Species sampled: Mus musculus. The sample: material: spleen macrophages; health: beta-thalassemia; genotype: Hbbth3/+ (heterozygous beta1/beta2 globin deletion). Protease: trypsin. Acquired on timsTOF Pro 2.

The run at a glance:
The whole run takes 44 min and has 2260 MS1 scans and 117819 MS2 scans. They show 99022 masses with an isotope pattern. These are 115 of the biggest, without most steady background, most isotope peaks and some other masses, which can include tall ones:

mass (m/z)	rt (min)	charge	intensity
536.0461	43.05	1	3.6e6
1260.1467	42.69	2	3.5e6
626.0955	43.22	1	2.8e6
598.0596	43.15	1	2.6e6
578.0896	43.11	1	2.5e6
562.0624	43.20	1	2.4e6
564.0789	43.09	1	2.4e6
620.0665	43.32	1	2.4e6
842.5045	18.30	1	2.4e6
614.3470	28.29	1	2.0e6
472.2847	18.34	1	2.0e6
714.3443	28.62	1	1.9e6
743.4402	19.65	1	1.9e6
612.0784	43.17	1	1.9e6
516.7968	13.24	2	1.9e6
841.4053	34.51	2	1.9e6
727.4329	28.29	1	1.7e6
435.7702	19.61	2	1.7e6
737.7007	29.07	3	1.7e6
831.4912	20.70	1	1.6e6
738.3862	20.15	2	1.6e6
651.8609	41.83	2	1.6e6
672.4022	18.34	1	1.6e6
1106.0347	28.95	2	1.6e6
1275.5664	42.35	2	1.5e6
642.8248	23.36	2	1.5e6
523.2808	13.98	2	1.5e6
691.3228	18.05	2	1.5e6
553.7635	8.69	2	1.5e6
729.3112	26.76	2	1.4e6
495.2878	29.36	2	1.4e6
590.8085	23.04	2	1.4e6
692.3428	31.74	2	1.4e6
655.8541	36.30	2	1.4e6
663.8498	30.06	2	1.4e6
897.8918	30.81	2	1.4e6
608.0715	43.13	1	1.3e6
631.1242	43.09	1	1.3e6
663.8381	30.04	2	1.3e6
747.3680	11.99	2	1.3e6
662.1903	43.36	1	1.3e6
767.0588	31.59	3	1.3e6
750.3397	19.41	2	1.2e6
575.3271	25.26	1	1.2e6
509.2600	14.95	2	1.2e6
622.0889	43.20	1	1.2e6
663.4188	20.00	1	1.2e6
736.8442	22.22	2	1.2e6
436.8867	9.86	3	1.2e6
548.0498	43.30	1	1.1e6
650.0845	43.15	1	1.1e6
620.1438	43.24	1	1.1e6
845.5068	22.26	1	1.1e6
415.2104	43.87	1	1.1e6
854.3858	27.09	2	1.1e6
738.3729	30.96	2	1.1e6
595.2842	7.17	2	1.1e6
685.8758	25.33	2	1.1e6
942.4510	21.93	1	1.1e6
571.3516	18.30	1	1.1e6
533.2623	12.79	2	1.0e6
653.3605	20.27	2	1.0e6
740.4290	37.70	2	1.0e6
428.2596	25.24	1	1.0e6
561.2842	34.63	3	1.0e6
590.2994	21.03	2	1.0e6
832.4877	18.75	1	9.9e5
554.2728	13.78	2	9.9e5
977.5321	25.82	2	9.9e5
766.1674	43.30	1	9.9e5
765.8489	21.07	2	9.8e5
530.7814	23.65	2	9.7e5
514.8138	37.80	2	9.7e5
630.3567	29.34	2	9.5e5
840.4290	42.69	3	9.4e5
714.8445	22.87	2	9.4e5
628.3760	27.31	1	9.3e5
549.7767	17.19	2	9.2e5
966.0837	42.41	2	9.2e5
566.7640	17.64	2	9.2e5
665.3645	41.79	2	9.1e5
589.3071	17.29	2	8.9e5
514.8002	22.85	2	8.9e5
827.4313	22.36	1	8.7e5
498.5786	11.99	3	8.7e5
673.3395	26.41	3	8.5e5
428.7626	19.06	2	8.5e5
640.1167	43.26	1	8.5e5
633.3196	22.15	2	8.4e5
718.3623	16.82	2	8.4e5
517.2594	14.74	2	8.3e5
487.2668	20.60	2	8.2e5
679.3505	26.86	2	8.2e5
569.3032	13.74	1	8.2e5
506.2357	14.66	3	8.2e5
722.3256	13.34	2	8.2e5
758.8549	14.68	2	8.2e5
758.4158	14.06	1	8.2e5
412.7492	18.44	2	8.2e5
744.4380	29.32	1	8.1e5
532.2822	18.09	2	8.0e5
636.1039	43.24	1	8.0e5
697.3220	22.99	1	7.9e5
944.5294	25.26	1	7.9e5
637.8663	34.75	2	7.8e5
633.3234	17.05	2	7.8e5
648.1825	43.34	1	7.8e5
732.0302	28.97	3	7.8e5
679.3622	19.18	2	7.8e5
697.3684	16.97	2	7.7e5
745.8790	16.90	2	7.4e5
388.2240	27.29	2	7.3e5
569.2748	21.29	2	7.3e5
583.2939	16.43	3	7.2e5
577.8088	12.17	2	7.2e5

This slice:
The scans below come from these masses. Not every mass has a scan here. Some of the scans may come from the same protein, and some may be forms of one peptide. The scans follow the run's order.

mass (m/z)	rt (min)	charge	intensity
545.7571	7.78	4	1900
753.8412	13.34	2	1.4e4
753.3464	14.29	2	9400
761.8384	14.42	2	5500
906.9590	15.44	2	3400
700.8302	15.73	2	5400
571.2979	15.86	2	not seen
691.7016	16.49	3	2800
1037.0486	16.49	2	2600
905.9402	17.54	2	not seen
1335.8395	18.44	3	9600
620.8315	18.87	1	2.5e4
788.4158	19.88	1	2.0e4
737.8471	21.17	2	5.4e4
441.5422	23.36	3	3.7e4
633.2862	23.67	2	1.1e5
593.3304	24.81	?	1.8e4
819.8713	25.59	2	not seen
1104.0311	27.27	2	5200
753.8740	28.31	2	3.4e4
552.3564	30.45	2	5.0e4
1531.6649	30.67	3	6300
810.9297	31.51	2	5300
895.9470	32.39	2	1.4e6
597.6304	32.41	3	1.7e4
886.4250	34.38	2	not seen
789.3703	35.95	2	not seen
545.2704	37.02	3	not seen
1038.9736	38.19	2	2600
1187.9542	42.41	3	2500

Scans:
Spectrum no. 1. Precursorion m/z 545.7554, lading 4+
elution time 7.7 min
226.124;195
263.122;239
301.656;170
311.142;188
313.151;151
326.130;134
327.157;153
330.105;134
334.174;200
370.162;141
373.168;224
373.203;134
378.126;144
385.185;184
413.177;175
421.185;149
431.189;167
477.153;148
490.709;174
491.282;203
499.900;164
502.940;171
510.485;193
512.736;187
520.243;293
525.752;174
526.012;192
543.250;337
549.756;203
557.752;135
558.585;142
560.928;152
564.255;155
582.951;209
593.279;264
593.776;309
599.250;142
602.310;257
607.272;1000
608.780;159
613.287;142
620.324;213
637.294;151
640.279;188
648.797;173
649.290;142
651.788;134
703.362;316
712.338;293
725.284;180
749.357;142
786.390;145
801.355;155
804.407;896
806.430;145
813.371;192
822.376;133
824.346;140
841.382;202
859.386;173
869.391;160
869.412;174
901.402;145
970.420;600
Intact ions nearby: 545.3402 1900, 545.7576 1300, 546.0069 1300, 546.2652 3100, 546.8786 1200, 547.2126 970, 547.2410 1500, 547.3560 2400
Call: DKEEQRPSNEVTM[Oxidation]ETDKK [fairly confident, 90%]
From: Protein FAM114A2 (Fam114a2, Q8VE88)
Peak labels:
607.272  b(10)++
804.407  y(7)-CH4SO
703.362  y(6)-CH4SO
602.310  y(5)-H2O
373.168  b(3)
620.324  y(5)
491.282  y(4)
640.279  y(11)-H2O++
385.185  b(6)-NH3++
301.656  y(5)-H2O++
649.290  y(11)++
749.357  y(6)-H2O
373.203  y(3)-NH3

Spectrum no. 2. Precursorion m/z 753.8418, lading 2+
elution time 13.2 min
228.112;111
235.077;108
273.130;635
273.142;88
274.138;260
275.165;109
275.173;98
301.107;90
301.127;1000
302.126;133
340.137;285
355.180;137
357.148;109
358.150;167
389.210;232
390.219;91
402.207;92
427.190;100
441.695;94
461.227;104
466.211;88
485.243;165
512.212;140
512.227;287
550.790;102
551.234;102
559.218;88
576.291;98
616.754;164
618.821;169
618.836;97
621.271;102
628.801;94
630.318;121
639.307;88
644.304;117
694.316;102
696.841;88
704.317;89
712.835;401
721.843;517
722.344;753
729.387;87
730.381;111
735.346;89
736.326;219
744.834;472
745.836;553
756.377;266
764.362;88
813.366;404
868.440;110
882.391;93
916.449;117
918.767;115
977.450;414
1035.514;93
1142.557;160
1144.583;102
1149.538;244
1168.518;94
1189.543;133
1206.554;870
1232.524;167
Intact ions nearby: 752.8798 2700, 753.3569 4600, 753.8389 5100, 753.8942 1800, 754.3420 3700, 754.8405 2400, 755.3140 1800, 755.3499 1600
Call: HYGPGW[Oxidation]VSM[Oxidation]ANAGK [doubtful, 25%] or HYGP[Oxidation]GWVSM[Oxidation]ANAGK [doubtful, 10%] or something else [leaning, 65%]
From: Peptidyl-prolyl cis-trans isomerase B (Ppib, P24369), if the peptide is right
Peak labels under the best match:
301.127  b(2)
1206.554  y(12)
722.344  precursor-CH4SO++ 13C
273.130  a(2)
721.843  precursor-CH4SO++
744.834  precursor-H2O++
977.450  y(9)-H2O
813.366  b(7)
512.227  b(5)
340.137  b(3)-H2O
1149.538  y(11)
389.210  y(4)
358.150  b(3)
1232.524  b(11)
616.754  b(11)++
1142.557  y(12)-CH4SO
1189.543  y(12)-NH3
630.318  y(7)-CH4SO
694.316  y(7)
275.173  y(3)
441.695  b(8)-H2O++
1168.518  b(11)-CH4SO
882.391  b(8)-H2O
729.387  y(8)-CH4SO

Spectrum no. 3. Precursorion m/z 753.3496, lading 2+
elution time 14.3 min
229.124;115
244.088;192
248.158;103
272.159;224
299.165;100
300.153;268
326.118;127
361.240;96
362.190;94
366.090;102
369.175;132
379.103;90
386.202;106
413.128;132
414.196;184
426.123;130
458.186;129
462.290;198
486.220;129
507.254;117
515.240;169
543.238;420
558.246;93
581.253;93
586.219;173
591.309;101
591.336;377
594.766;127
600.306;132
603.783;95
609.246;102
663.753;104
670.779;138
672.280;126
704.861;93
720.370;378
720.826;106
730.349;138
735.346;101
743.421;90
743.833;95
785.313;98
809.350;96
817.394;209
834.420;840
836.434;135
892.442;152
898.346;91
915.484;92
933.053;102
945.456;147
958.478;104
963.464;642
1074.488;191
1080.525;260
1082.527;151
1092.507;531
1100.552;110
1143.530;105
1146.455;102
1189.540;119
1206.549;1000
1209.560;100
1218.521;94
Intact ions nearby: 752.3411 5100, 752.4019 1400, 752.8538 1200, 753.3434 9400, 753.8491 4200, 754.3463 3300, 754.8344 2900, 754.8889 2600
Call: ADINEENEETITK [confident, 99%]
From: SLAM family member 5 (Cd84, Q18PI6)
Peak labels:
1206.549  y(10)
834.420  y(7)
963.464  y(8)
1092.507  y(9)
543.238  b(5)
720.370  y(6)
591.336  y(5)
300.153  b(3)
272.159  a(3)
817.394  y(7)-NH3
462.290  y(4)
1074.488  y(9)-H2O
414.196  b(4)
515.240  a(5)
945.456  y(8)-H2O
486.220  internal-INEE
594.766  y(10)-H2O++
672.280  b(6)
1189.540  y(10)-NH3
386.202  a(4)
248.158  y(2)
361.240  y(3)
603.783  y(10)++
898.346  b(8)-NH3

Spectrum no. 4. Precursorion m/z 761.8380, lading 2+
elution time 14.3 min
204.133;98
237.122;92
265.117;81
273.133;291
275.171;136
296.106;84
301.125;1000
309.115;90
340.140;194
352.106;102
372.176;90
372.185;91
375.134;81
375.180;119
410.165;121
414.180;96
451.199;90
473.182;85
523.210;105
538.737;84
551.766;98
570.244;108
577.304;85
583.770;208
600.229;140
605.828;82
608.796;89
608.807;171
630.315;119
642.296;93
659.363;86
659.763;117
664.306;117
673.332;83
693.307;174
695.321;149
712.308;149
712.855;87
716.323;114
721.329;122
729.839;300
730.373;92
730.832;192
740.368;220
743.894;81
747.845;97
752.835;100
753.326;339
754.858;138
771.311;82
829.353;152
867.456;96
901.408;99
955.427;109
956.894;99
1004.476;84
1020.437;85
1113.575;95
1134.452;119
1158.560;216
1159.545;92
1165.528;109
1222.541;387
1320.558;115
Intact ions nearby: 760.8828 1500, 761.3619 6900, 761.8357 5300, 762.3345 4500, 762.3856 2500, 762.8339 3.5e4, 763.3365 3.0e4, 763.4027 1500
Call: HYGPGW[Dioxidation]VSM[Oxidation]ANAGK [leaning, 75%] or HYGP[Oxidation]GW[Dioxidation]VSMANAGK [doubtful, 10%] or something else [doubtful, 15%]
From: Peptidyl-prolyl cis-trans isomerase B (Ppib, P24369)
Peak labels under the best match:
301.125  b(2)
1222.541  y(12)
753.326  precursor-NH3++
729.839  precursor-CH4SO++
273.133  a(2)
340.140  b(3)-H2O
693.307  y(13)++
829.353  b(7)
275.171  y(3)
630.315  y(7)-CH4SO
1134.452  b(10)
1165.528  y(11)
523.210  b(9)-H2O++
752.835  precursor-H2O++
204.133  y(2)
372.185  y(4)-NH3
1004.476  y(10)-CH4SO

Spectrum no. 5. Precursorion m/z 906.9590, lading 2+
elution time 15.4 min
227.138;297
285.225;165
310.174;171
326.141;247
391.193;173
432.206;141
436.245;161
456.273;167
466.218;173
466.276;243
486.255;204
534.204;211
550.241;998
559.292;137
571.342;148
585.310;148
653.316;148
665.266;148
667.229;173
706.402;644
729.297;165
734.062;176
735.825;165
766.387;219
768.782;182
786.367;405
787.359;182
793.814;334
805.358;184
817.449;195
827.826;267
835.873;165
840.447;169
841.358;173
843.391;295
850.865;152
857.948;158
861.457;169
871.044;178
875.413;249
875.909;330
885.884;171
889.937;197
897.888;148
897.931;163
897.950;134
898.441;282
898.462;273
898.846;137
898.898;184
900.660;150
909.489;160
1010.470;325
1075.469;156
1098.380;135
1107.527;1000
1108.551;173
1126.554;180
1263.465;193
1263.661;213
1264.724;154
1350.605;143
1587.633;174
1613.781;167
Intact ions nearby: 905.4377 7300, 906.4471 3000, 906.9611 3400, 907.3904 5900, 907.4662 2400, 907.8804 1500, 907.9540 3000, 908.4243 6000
Call: KLGAQAHPFVVDC[Carbamidomethyl]SQR [fairly confident, 90%]
From: Estradiol 17-beta-dehydrogenase 11 (Hsd17b11, Q9EQ06)
Peak labels:
1107.527  y(9)
550.241  y(4)
706.402  b(7)
786.367  y(14)++
1010.470  y(8)
898.441  precursor-NH3++
665.266  y(5)
897.950  precursor-H2O++

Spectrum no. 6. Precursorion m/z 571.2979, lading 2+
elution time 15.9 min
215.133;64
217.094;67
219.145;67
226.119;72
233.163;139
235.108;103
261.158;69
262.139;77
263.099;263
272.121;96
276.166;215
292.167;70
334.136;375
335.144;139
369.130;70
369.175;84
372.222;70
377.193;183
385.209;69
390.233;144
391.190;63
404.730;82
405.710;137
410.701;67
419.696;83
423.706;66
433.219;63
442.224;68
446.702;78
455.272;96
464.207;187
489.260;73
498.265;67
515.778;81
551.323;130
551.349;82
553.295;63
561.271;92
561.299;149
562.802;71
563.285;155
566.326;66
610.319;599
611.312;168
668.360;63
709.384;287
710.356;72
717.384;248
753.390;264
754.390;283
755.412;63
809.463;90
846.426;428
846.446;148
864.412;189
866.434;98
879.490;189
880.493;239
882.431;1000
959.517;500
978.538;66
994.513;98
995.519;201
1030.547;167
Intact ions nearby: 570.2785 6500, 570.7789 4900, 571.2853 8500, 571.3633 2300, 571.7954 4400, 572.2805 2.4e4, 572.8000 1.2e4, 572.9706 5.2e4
Call: FDAVVGYKDK [confident, 99%]
From: Estradiol 17-beta-dehydrogenase 11 (Hsd17b11, Q9EQ06)
Peak labels:
610.319  y(5)
334.136  b(3)
709.384  y(6)
263.099  b(2)
879.490  y(8)
390.233  y(3)
235.108  a(2)
994.513  y(9)
404.730  y(7)++
262.139  y(2)
372.222  y(3)-H2O
385.209  internal-DAVV
553.295  y(4)

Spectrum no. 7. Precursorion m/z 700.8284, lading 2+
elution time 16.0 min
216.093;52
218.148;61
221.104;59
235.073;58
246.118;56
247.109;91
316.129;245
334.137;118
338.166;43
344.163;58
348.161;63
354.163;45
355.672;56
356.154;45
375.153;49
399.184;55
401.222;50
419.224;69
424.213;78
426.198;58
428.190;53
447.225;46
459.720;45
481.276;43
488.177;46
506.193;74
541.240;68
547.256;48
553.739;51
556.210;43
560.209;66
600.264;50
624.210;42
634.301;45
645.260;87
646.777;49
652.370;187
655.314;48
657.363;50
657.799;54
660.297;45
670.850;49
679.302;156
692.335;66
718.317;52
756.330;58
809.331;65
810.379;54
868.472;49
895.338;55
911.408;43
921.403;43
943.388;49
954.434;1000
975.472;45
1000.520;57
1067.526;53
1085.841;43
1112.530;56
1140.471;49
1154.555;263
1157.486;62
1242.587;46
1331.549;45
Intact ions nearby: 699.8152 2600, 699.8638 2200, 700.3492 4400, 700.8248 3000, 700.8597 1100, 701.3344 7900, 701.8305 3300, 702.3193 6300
Call: VM[Oxidation]SLPTQSC[Carbamidomethyl]AYK [fairly confident, 90%]
From: Syntaxin-binding protein 5 (Stxbp5, Q8K400)
Peak labels:
954.434  y(8)
1154.555  y(10)
316.129  b(3)-H2O
334.137  b(3)
247.109  b(2)
645.260  internal-PTQSC[Carbamidomethyl]A
541.240  y(4)
756.330  y(6)
1067.526  y(9)
447.225  b(4)

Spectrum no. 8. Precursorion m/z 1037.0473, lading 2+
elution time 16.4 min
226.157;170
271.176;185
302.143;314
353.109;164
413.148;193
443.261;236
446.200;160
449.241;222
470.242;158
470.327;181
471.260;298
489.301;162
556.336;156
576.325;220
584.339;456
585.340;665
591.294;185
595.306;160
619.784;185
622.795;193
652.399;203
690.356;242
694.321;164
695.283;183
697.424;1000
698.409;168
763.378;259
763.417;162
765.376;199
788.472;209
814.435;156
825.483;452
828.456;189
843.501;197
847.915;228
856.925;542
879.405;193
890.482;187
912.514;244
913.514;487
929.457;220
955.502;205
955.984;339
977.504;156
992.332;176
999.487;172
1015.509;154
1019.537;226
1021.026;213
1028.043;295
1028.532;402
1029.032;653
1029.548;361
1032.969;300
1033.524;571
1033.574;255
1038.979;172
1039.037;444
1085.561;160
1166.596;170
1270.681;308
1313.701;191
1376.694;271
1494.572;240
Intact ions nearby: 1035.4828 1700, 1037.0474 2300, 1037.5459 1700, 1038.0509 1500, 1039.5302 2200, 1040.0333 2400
Call: KAAAELLQSQGSQAGGSQTLK [confident, 99%]
From: Septin-6 (Septin6, Q9R1T4)
Peak labels:
697.424  b(7)
1029.032  precursor-NH3++ 13C
1033.524  y(11)
856.925  b(18)++
584.339  b(6)
825.483  b(8)
1028.532  precursor-NH3++
471.260  b(5)
1028.043  precursor-H2O++
912.514  b(9)
443.261  a(5)
847.915  b(18)-H2O++
271.176  b(3)
489.301  y(4)
1015.509  y(11)-H2O

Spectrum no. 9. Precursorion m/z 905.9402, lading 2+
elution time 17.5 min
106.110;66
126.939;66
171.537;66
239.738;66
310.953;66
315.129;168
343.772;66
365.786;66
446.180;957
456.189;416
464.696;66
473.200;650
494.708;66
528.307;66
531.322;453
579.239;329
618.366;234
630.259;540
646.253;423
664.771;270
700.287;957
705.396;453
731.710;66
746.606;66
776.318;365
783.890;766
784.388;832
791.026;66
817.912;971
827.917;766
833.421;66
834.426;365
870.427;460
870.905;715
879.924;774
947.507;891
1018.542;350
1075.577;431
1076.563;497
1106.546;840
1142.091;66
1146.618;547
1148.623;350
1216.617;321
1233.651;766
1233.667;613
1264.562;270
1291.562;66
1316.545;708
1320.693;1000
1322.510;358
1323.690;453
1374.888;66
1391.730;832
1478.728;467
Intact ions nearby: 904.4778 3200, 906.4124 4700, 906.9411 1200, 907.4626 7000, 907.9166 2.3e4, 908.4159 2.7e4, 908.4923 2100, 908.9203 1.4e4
Call: ASSSSASSAGALESSLDRK [confident, 99%]
From: Regulation of nuclear pre-mRNA domain-containing protein 2 (Rprd2, Q6NXI6)
Peak labels:
1320.693  y(13)
817.912  y(17)-H2O++
947.507  y(8)
1391.730  y(14)
1233.651  y(12)
473.200  b(6)-H2O
1146.618  y(11)
1478.728  y(15)
870.427  y(18)++
531.322  y(4)
705.396  y(6)
1075.577  y(10)
834.426  y(7)
1018.542  y(9)
1216.617  y(12)-NH3
618.366  y(5)
315.129  b(4)-H2O

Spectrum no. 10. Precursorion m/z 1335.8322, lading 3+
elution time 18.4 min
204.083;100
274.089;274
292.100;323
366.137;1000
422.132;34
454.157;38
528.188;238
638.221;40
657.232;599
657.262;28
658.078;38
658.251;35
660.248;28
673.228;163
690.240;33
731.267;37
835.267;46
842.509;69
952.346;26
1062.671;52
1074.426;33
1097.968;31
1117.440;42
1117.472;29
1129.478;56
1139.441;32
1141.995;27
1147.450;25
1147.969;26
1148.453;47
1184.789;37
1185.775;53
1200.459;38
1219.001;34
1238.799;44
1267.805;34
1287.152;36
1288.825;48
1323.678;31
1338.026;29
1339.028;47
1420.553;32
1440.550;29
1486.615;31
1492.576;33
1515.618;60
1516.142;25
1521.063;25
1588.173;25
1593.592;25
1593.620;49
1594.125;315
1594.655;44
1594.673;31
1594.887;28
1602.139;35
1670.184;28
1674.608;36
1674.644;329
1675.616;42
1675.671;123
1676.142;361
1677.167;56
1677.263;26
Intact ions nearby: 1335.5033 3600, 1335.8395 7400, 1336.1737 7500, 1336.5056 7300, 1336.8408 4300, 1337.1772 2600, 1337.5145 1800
Call: not identified

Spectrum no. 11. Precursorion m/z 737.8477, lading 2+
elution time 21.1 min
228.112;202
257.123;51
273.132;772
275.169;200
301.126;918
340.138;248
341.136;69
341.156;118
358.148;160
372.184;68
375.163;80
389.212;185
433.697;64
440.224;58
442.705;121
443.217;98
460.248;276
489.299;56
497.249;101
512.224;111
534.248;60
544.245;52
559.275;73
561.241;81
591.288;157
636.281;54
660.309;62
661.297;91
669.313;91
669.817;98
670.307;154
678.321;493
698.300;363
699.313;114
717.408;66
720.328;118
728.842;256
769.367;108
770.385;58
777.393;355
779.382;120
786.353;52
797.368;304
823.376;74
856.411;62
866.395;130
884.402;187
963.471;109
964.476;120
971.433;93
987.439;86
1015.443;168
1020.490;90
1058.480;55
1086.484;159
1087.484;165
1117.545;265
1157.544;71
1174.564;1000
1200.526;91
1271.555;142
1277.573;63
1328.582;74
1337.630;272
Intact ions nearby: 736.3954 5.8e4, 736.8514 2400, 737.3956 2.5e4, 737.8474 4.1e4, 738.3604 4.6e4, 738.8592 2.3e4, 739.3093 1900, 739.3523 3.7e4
Call: HYGPGWVSMANAGK [confident, 99%]
From: Peptidyl-prolyl cis-trans isomerase B (Ppib, P24369)
Peak labels:
1174.564  y(12)
301.126  b(2)
273.132  a(2)
678.321  y(7)
698.300  b(6)
777.393  y(8)
797.368  b(7)
460.248  y(5)
1337.630  y(13)
1117.545  y(11)
728.842  precursor-H2O++
340.138  b(3)-H2O
275.169  y(3)
884.402  b(8)
389.212  y(4)
1015.443  b(9)
1087.484  b(10) 13C
358.148  b(3)
1086.484  b(10)
591.288  y(6)
670.307  a(6)
1271.555  b(12)
866.395  b(8)-H2O
442.705  b(8)++
964.476  y(9) 13C
512.224  b(5)
963.471  y(9)
669.817  y(13)++ 13C
443.217  y(5)-NH3
1200.526  b(11)
669.313  y(13)++
661.297  y(7)-NH3
1020.490  y(10)
375.163  internal-YGPG
1328.582  b(13)
559.275  y(11)++
1157.544  y(12)-NH3
372.184  y(4)-NH3
433.697  b(8)-H2O++
660.309  y(7)-H2O
856.411  a(8)
1058.480  a(10)
636.281  b(12)++
257.123  internal-ANA

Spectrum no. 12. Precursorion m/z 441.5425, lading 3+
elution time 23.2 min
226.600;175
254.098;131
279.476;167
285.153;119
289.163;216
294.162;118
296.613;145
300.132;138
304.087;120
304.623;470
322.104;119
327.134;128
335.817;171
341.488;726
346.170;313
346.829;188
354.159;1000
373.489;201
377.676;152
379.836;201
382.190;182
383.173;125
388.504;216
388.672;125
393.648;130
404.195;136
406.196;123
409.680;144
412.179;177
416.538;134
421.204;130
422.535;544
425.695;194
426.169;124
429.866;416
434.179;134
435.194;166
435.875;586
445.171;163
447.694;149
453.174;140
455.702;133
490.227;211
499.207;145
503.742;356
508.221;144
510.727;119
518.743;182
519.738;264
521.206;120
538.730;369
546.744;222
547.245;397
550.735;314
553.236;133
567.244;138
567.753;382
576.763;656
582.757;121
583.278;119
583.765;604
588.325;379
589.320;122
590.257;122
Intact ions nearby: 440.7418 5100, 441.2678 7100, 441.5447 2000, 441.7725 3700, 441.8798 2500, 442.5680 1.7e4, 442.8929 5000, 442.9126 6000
Call: not identified

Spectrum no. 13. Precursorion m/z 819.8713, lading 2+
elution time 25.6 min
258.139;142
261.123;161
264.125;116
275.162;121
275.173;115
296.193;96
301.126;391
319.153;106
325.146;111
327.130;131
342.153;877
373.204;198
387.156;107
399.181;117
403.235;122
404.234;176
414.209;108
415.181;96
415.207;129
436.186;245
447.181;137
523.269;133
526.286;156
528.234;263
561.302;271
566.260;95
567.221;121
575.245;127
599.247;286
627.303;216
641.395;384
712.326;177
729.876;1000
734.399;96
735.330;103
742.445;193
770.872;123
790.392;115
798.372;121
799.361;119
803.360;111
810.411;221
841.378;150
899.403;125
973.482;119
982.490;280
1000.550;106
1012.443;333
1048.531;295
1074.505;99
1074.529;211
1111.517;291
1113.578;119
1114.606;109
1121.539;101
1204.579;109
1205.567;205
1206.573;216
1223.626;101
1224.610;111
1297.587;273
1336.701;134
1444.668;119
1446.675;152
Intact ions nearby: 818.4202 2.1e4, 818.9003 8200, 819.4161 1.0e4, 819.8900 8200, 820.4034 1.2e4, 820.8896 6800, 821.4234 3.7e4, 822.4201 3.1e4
Call: GHFWVGNELYC[Carbamidomethyl]EK [confident, 99%]
From: PDZ and LIM domain protein 2 (Pdlim2, Q8R1G6)
Peak labels:
342.153  b(3)
1012.443  y(8)
1111.517  y(9)
599.247  y(4)
1297.587  y(10)
528.234  b(4)
436.186  y(3)
627.303  b(5)
712.326  y(5)
841.378  y(6)
798.372  b(7)
1444.668  y(11)

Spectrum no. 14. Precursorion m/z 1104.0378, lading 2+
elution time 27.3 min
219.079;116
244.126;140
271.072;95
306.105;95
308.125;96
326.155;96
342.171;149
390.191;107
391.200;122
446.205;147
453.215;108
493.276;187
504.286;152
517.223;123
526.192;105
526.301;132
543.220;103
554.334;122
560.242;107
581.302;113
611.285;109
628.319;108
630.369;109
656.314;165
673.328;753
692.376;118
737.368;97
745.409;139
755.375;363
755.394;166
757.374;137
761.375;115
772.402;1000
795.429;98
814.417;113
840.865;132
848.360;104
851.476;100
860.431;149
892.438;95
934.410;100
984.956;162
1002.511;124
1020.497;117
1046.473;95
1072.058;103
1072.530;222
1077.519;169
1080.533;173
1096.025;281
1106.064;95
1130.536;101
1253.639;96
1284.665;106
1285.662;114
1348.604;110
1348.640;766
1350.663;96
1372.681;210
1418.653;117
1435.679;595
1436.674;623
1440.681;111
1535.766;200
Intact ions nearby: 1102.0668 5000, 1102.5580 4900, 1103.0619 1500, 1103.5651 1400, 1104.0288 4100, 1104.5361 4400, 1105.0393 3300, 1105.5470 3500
Call: AM[Oxidation]LNNLVSPSSGQM[Oxidation]ELLENK [confident, 99%]
From: Protein HTATIP2 (Htatip2, Q9Z2G9)
Peak labels:
772.402  b(7)
1348.640  y(12)
673.328  b(6)
1436.674  y(13) 13C
1435.679  y(13)
755.375  b(7)-NH3
1077.519  y(9)
656.314  b(6)-NH3
446.205  b(4)
244.126  y(2)-NH3
745.409  y(6)
1002.511  y(8)-H2O
1020.497  y(8)
1418.653  y(13)-NH3
219.079  b(2)
390.191  y(3)
560.242  b(5)
543.220  b(5)-NH3
1130.536  b(11)
795.429  b(8)-CH4SO
892.438  y(7)

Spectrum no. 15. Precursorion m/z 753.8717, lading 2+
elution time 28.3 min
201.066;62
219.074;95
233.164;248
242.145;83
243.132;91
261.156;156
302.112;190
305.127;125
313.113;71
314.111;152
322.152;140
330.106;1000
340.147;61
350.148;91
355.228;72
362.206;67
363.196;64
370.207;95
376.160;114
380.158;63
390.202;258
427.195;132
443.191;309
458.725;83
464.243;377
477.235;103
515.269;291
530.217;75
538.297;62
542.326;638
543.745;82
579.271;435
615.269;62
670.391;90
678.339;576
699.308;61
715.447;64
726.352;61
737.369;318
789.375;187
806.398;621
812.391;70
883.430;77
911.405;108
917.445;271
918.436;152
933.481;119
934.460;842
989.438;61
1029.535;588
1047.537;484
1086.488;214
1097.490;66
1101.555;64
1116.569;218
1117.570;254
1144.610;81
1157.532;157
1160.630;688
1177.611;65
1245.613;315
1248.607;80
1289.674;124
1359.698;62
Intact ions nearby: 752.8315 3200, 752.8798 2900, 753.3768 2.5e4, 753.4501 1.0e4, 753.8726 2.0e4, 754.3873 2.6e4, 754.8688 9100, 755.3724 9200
Call: FLESPDFQPNIAK picked at isotope +1 [fairly confident, 90%]
From: Serine/threonine-protein phosphatase 2A 56 kDa regulatory subunit gamma isoform (Ppp2r5c, Q60996)
Peak labels:
542.326  y(5)
1029.535  y(9)
1245.613  y(11)
515.269  y(9)++
390.202  b(3)
1117.570  y(10) 13C
233.164  a(2)
1116.569  y(10)
1157.532  b(10)-H2O
261.156  b(2)
477.235  b(4)
670.391  y(6)
362.206  a(3)
699.308  internal-PDFQPN

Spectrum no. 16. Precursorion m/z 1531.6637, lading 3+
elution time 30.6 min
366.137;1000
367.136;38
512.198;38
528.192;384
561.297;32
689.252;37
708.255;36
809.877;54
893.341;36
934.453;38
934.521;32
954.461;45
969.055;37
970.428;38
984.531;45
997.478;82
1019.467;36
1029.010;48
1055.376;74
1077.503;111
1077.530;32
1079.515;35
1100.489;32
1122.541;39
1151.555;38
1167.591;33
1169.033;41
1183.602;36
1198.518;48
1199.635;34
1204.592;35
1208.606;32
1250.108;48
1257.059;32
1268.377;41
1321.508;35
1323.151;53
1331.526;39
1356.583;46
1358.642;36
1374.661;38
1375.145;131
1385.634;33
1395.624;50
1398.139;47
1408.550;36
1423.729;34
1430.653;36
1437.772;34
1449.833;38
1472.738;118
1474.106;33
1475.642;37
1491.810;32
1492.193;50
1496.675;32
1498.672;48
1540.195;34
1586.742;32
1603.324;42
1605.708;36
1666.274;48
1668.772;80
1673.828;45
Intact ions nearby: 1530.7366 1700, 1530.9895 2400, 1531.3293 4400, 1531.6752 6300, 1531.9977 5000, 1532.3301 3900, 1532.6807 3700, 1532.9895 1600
Call: not identified

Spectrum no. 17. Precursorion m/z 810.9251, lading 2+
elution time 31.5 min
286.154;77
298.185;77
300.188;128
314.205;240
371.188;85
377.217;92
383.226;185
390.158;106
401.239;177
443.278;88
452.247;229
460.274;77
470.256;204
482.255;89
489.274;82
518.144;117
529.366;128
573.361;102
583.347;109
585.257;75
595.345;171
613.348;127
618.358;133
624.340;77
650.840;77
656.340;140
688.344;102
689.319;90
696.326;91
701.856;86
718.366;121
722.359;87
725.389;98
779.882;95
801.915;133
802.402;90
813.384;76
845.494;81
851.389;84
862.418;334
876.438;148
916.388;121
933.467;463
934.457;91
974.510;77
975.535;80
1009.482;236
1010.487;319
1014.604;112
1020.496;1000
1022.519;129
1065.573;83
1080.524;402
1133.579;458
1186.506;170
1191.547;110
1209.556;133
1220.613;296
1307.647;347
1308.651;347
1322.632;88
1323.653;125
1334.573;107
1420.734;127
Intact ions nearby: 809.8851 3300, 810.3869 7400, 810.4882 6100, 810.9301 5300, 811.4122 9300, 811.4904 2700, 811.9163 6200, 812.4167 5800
Call: SILSSLSGEELQTTR [confident, 99%]
From: Protein FAM114A2 (Fam114a2, Q8VE88)
Peak labels:
1020.496  y(9)
933.467  y(8)
1133.579  y(10)
1307.647  y(12)
1308.651  y(12) 13C
1220.613  y(11)
314.205  b(3)
470.256  b(5)-H2O
383.226  b(4)-H2O
401.239  b(4)
876.438  y(7)
801.915  precursor-H2O++
618.358  y(5)
1420.734  y(13)
583.347  b(6)-H2O
377.217  y(3)
802.402  precursor-NH3++
701.856  y(13)-H2O++

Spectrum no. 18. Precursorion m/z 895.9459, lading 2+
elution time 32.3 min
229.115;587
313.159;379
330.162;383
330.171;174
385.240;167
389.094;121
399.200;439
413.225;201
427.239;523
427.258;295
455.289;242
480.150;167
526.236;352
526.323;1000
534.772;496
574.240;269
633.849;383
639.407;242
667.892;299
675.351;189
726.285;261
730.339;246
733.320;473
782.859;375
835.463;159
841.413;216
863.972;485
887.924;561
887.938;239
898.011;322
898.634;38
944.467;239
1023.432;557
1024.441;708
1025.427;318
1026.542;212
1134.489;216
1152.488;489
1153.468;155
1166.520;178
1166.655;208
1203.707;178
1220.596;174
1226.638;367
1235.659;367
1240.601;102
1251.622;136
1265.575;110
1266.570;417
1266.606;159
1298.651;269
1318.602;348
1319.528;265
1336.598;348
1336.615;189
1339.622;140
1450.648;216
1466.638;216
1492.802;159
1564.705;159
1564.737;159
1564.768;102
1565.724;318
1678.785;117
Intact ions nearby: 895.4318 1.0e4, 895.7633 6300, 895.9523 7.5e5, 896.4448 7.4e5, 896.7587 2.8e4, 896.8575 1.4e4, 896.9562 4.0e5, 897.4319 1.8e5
Call: IIVEAIEGMC[Carbamidomethyl]YLHDK [confident, 99%]
From: Receptor-interacting serine/threonine-protein kinase 1 (Ripk1, Q60855)
Peak labels:
526.323  b(5)
1024.441  y(8) 13C
1023.432  y(8)
1152.488  y(9)
733.320  y(12)++
399.200  y(3)
782.859  y(13)++
1318.602  y(11)-H2O
1336.598  y(11)
574.240  internal-C[Carbamidomethyl]YLH
455.289  b(4)
639.407  b(6)
1134.489  y(9)-H2O
675.351  y(5)
1564.705  y(13)
1265.575  y(10)

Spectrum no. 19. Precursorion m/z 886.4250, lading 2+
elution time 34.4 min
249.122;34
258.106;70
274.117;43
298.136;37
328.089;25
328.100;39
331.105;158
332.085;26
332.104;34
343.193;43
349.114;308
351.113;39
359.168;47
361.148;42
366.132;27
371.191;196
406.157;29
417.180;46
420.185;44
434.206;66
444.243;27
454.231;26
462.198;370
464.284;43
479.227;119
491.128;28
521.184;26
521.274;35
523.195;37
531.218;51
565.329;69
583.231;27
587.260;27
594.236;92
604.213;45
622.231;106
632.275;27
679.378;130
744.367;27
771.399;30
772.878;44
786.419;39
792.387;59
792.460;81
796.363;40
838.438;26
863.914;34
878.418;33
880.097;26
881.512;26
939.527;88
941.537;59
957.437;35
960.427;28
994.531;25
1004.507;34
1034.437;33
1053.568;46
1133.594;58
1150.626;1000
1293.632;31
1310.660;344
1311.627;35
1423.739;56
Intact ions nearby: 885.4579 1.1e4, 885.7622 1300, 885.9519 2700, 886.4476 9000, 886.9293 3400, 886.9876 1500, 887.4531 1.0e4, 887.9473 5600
Call: TSC[Carbamidomethyl]LC[Carbamidomethyl]PNFINTGFIK [confident, 99%]
From: Estradiol 17-beta-dehydrogenase 11 (Hsd17b11, Q9EQ06)
Peak labels:
1150.626  y(10)
462.198  b(4)
1310.660  y(11)
349.114  b(3)
331.105  b(3)-H2O
679.378  y(6)
622.231  b(5)
594.236  a(5)
939.527  y(8)
792.460  y(7)
565.329  y(5)
434.206  a(4)
792.387  y(13)++
1133.594  y(10)-NH3
1423.739  y(12)
359.168  internal-PNF
1053.568  y(9)
604.213  b(5)-H2O
420.185  internal-NTGF
464.284  y(4)
1293.632  y(11)-NH3
521.184  internal-SC[Carbamidomethyl]LC[Carbamidomethyl]

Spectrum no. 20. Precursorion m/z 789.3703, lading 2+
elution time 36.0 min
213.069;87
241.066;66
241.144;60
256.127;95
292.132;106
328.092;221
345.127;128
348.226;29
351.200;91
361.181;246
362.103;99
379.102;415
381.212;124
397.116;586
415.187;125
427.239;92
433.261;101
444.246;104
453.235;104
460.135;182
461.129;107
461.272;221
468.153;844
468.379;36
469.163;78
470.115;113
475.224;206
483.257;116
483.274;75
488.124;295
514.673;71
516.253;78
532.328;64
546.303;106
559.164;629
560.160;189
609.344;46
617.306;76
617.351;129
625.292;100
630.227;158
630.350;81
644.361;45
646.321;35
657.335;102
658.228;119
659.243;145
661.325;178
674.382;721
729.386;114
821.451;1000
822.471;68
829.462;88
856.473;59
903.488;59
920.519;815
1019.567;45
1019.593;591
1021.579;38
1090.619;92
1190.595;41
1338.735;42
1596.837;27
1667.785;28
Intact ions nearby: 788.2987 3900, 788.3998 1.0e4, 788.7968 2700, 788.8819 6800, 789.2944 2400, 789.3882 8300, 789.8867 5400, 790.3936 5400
Call: C[Pyro-carbamidomethyl]PSC[Carbamidomethyl]AVVFGGVNSIK [leaning, 75%] or something else [doubtful, 25%]
From: Zinc finger protein 687 (Znf687, Q9D2D7), if the peptide is right
Peak labels:
821.451  y(8)
920.519  y(9)
674.382  y(7)
559.164  b(5)
1019.593  y(10)
488.124  b(4)
328.092  b(3)
461.272  y(4)
460.135  a(4)
617.351  y(6)
658.228  b(6)
470.115  b(4)-H2O
444.246  y(4)-NH3
1090.619  y(11)
213.069  a(2)
241.066  b(2)
903.488  y(9)-NH3

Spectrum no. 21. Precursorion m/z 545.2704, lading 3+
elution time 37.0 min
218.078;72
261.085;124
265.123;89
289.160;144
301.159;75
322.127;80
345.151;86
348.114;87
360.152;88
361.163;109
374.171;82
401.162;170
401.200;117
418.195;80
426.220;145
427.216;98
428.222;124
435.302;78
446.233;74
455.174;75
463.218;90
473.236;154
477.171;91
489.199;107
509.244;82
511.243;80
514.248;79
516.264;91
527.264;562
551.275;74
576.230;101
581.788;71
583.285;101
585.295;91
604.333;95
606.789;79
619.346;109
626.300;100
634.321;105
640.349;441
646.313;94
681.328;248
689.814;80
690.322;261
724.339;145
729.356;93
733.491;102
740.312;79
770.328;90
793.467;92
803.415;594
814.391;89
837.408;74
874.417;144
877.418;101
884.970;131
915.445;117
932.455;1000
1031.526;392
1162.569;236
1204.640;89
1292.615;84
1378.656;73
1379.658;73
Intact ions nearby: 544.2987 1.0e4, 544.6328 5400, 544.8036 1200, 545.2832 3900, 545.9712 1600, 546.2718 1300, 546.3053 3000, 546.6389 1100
Call: AALSEMVEYITHNR [confident, 99%]
From: Serine/threonine-protein phosphatase 2A 56 kDa regulatory subunit gamma isoform (Ppp2r5c, Q60996)
Peak labels:
932.455  y(7)
803.415  y(6)
527.264  y(4)
640.349  y(5)
1031.526  y(8)
1162.569  y(9)
426.220  y(3)
289.160  y(2)
401.200  internal-ALSE
915.445  y(7)-NH3
489.199  internal-EMVE
646.313  y(10)++
516.264  y(8)++
689.814  y(11)++
1378.656  y(11)
1379.658  y(11) 13C
581.788  y(9)++

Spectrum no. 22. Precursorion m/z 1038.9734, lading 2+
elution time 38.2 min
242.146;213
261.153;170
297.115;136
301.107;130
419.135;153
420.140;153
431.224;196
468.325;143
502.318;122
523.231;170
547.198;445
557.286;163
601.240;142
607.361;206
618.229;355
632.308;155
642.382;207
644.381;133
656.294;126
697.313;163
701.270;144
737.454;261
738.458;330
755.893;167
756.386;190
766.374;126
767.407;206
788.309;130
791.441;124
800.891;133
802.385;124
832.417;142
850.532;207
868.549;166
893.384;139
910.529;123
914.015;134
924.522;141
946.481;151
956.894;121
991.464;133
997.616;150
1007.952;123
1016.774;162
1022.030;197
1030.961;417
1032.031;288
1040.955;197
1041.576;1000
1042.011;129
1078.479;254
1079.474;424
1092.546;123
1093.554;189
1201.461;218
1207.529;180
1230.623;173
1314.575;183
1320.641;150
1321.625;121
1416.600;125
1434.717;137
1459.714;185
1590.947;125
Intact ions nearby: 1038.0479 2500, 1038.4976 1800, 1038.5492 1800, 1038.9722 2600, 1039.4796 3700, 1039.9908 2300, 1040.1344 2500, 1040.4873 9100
Call: unknown

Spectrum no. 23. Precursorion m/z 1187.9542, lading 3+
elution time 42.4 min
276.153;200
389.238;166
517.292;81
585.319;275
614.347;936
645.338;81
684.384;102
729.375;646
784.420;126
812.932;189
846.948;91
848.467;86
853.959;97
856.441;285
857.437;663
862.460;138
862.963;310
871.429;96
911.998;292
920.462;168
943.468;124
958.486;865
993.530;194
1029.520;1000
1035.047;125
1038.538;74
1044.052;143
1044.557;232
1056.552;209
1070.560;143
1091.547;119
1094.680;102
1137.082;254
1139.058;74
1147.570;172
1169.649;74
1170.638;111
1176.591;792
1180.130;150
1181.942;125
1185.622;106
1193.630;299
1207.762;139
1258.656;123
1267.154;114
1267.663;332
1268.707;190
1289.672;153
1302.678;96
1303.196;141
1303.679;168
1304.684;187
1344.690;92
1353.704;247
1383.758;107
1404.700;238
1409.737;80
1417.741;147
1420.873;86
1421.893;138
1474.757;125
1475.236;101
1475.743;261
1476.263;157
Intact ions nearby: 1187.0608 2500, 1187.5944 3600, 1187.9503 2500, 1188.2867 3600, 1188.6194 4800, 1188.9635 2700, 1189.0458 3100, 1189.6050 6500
Call: VKEEVGDVSILVNNAGVVYTADLFATQDPQIEK [confident, 99%]
From: Estradiol 17-beta-dehydrogenase 11 (Hsd17b11, Q9EQ06)
Peak labels:
1029.520  y(9)
614.347  y(5)
958.486  y(8)
1176.591  y(10)
857.437  y(7)
729.375  y(6)
1267.663  b(24)++ 13C
1193.630  b(23)++
911.998  b(18)++
856.441  b(8)
585.319  b(5)
1475.743  y(13)
1137.082  b(22)++
1353.704  y(25)++
1404.700  y(12)
1044.557  b(20)++ 13C
1056.552  b(10)
276.153  y(2)
993.530  b(19)++
1268.707  b(12)
812.932  b(16)++
1147.570  y(21)++
389.238  y(3)
1289.672  y(11)
1044.052  b(20)++
1070.560  b(21)-H2O++
862.460  b(17)++
784.420  b(15)++
1474.757  b(28)++
1035.047  b(20)-H2O++
1181.942  precursor-H2O+++
943.468  b(9)
1258.656  b(24)-NH3++
1267.154  b(24)++
853.959  b(17)-NH3++
1302.678  b(25)++
1344.690  b(26)-NH3++
645.338  y(11)++
517.292  y(4)
1169.649  b(11)
1038.538  b(10)-H2O
1139.058  y(21)-NH3++

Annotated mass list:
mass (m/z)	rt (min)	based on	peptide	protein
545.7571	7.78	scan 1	DKEEQRPSNEVTM[Oxidation]ETDKK	Fam114a2
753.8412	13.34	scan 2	HYGPGW[Oxidation]VSM[Oxidation]ANAGK (only a guess)	Ppib, if the peptide is right
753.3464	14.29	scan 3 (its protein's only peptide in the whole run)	ADINEENEETITK	Cd84 (rests on one peptide)
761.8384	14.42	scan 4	HYGPGW[Dioxidation]VSM[Oxidation]ANAGK (site uncertain)	Ppib
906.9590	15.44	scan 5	KLGAQAHPFVVDC[Carbamidomethyl]SQR	Hsd17b11
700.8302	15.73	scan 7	VM[Oxidation]SLPTQSC[Carbamidomethyl]AYK	Stxbp5
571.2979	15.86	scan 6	FDAVVGYKDK	Hsd17b11
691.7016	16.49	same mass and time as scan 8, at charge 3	KAAAELLQSQGSQAGGSQTLK	Septin6
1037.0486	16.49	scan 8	KAAAELLQSQGSQAGGSQTLK	Septin6
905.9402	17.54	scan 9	ASSSSASSAGALESSLDRK	Rprd2
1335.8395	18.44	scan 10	no label	-
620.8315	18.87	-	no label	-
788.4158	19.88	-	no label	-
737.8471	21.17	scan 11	HYGPGWVSMANAGK	Ppib
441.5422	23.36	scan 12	no label	-
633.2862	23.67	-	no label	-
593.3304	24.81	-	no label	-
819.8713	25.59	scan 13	GHFWVGNELYC[Carbamidomethyl]EK	Pdlim2
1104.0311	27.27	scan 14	AM[Oxidation]LNNLVSPSSGQM[Oxidation]ELLENK	Htatip2
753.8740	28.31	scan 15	FLESPDFQPNIAK picked at isotope +1	Ppp2r5c
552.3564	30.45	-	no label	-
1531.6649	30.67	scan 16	no label	-
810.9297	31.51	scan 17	SILSSLSGEELQTTR	Fam114a2
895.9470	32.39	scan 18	IIVEAIEGMC[Carbamidomethyl]YLHDK	Ripk1
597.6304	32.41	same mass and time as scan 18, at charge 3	IIVEAIEGMC[Carbamidomethyl]YLHDK	Ripk1
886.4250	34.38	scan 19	TSC[Carbamidomethyl]LC[Carbamidomethyl]PNFINTGFIK	Hsd17b11
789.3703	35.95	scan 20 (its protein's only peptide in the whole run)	C[Pyro-carbamidomethyl]PSC[Carbamidomethyl]AVVFGGVNSIK (uncertain)	Znf687, if the peptide is right (rests on one peptide)
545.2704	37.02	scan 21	AALSEMVEYITHNR	Ppp2r5c
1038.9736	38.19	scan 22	no label	-
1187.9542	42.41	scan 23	VKEEVGDVSILVNNAGVVYTADLFATQDPQIEK	Hsd17b11

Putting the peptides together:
- Scans 1 and 17: 2 peptides of Protein FAM114A2 (Fam114a2, Q8VE88). These scans cover residues 213-230 and 262-276 of its 497 residues.
- Scans 5, 6, 19 and 23: 4 peptides of Estradiol 17-beta-dehydrogenase 11 (Hsd17b11, Q9EQ06). These scans cover residues 82-97, 107-139, 213-227 and 289-298 of its 298 residues.
- Scans 15 and 21: 2 peptides of Serine/threonine-protein phosphatase 2A 56 kDa regulatory subunit gamma isoform (Ppp2r5c, Q60996). These scans cover residues 71-84 and 144-156 of its 524 residues.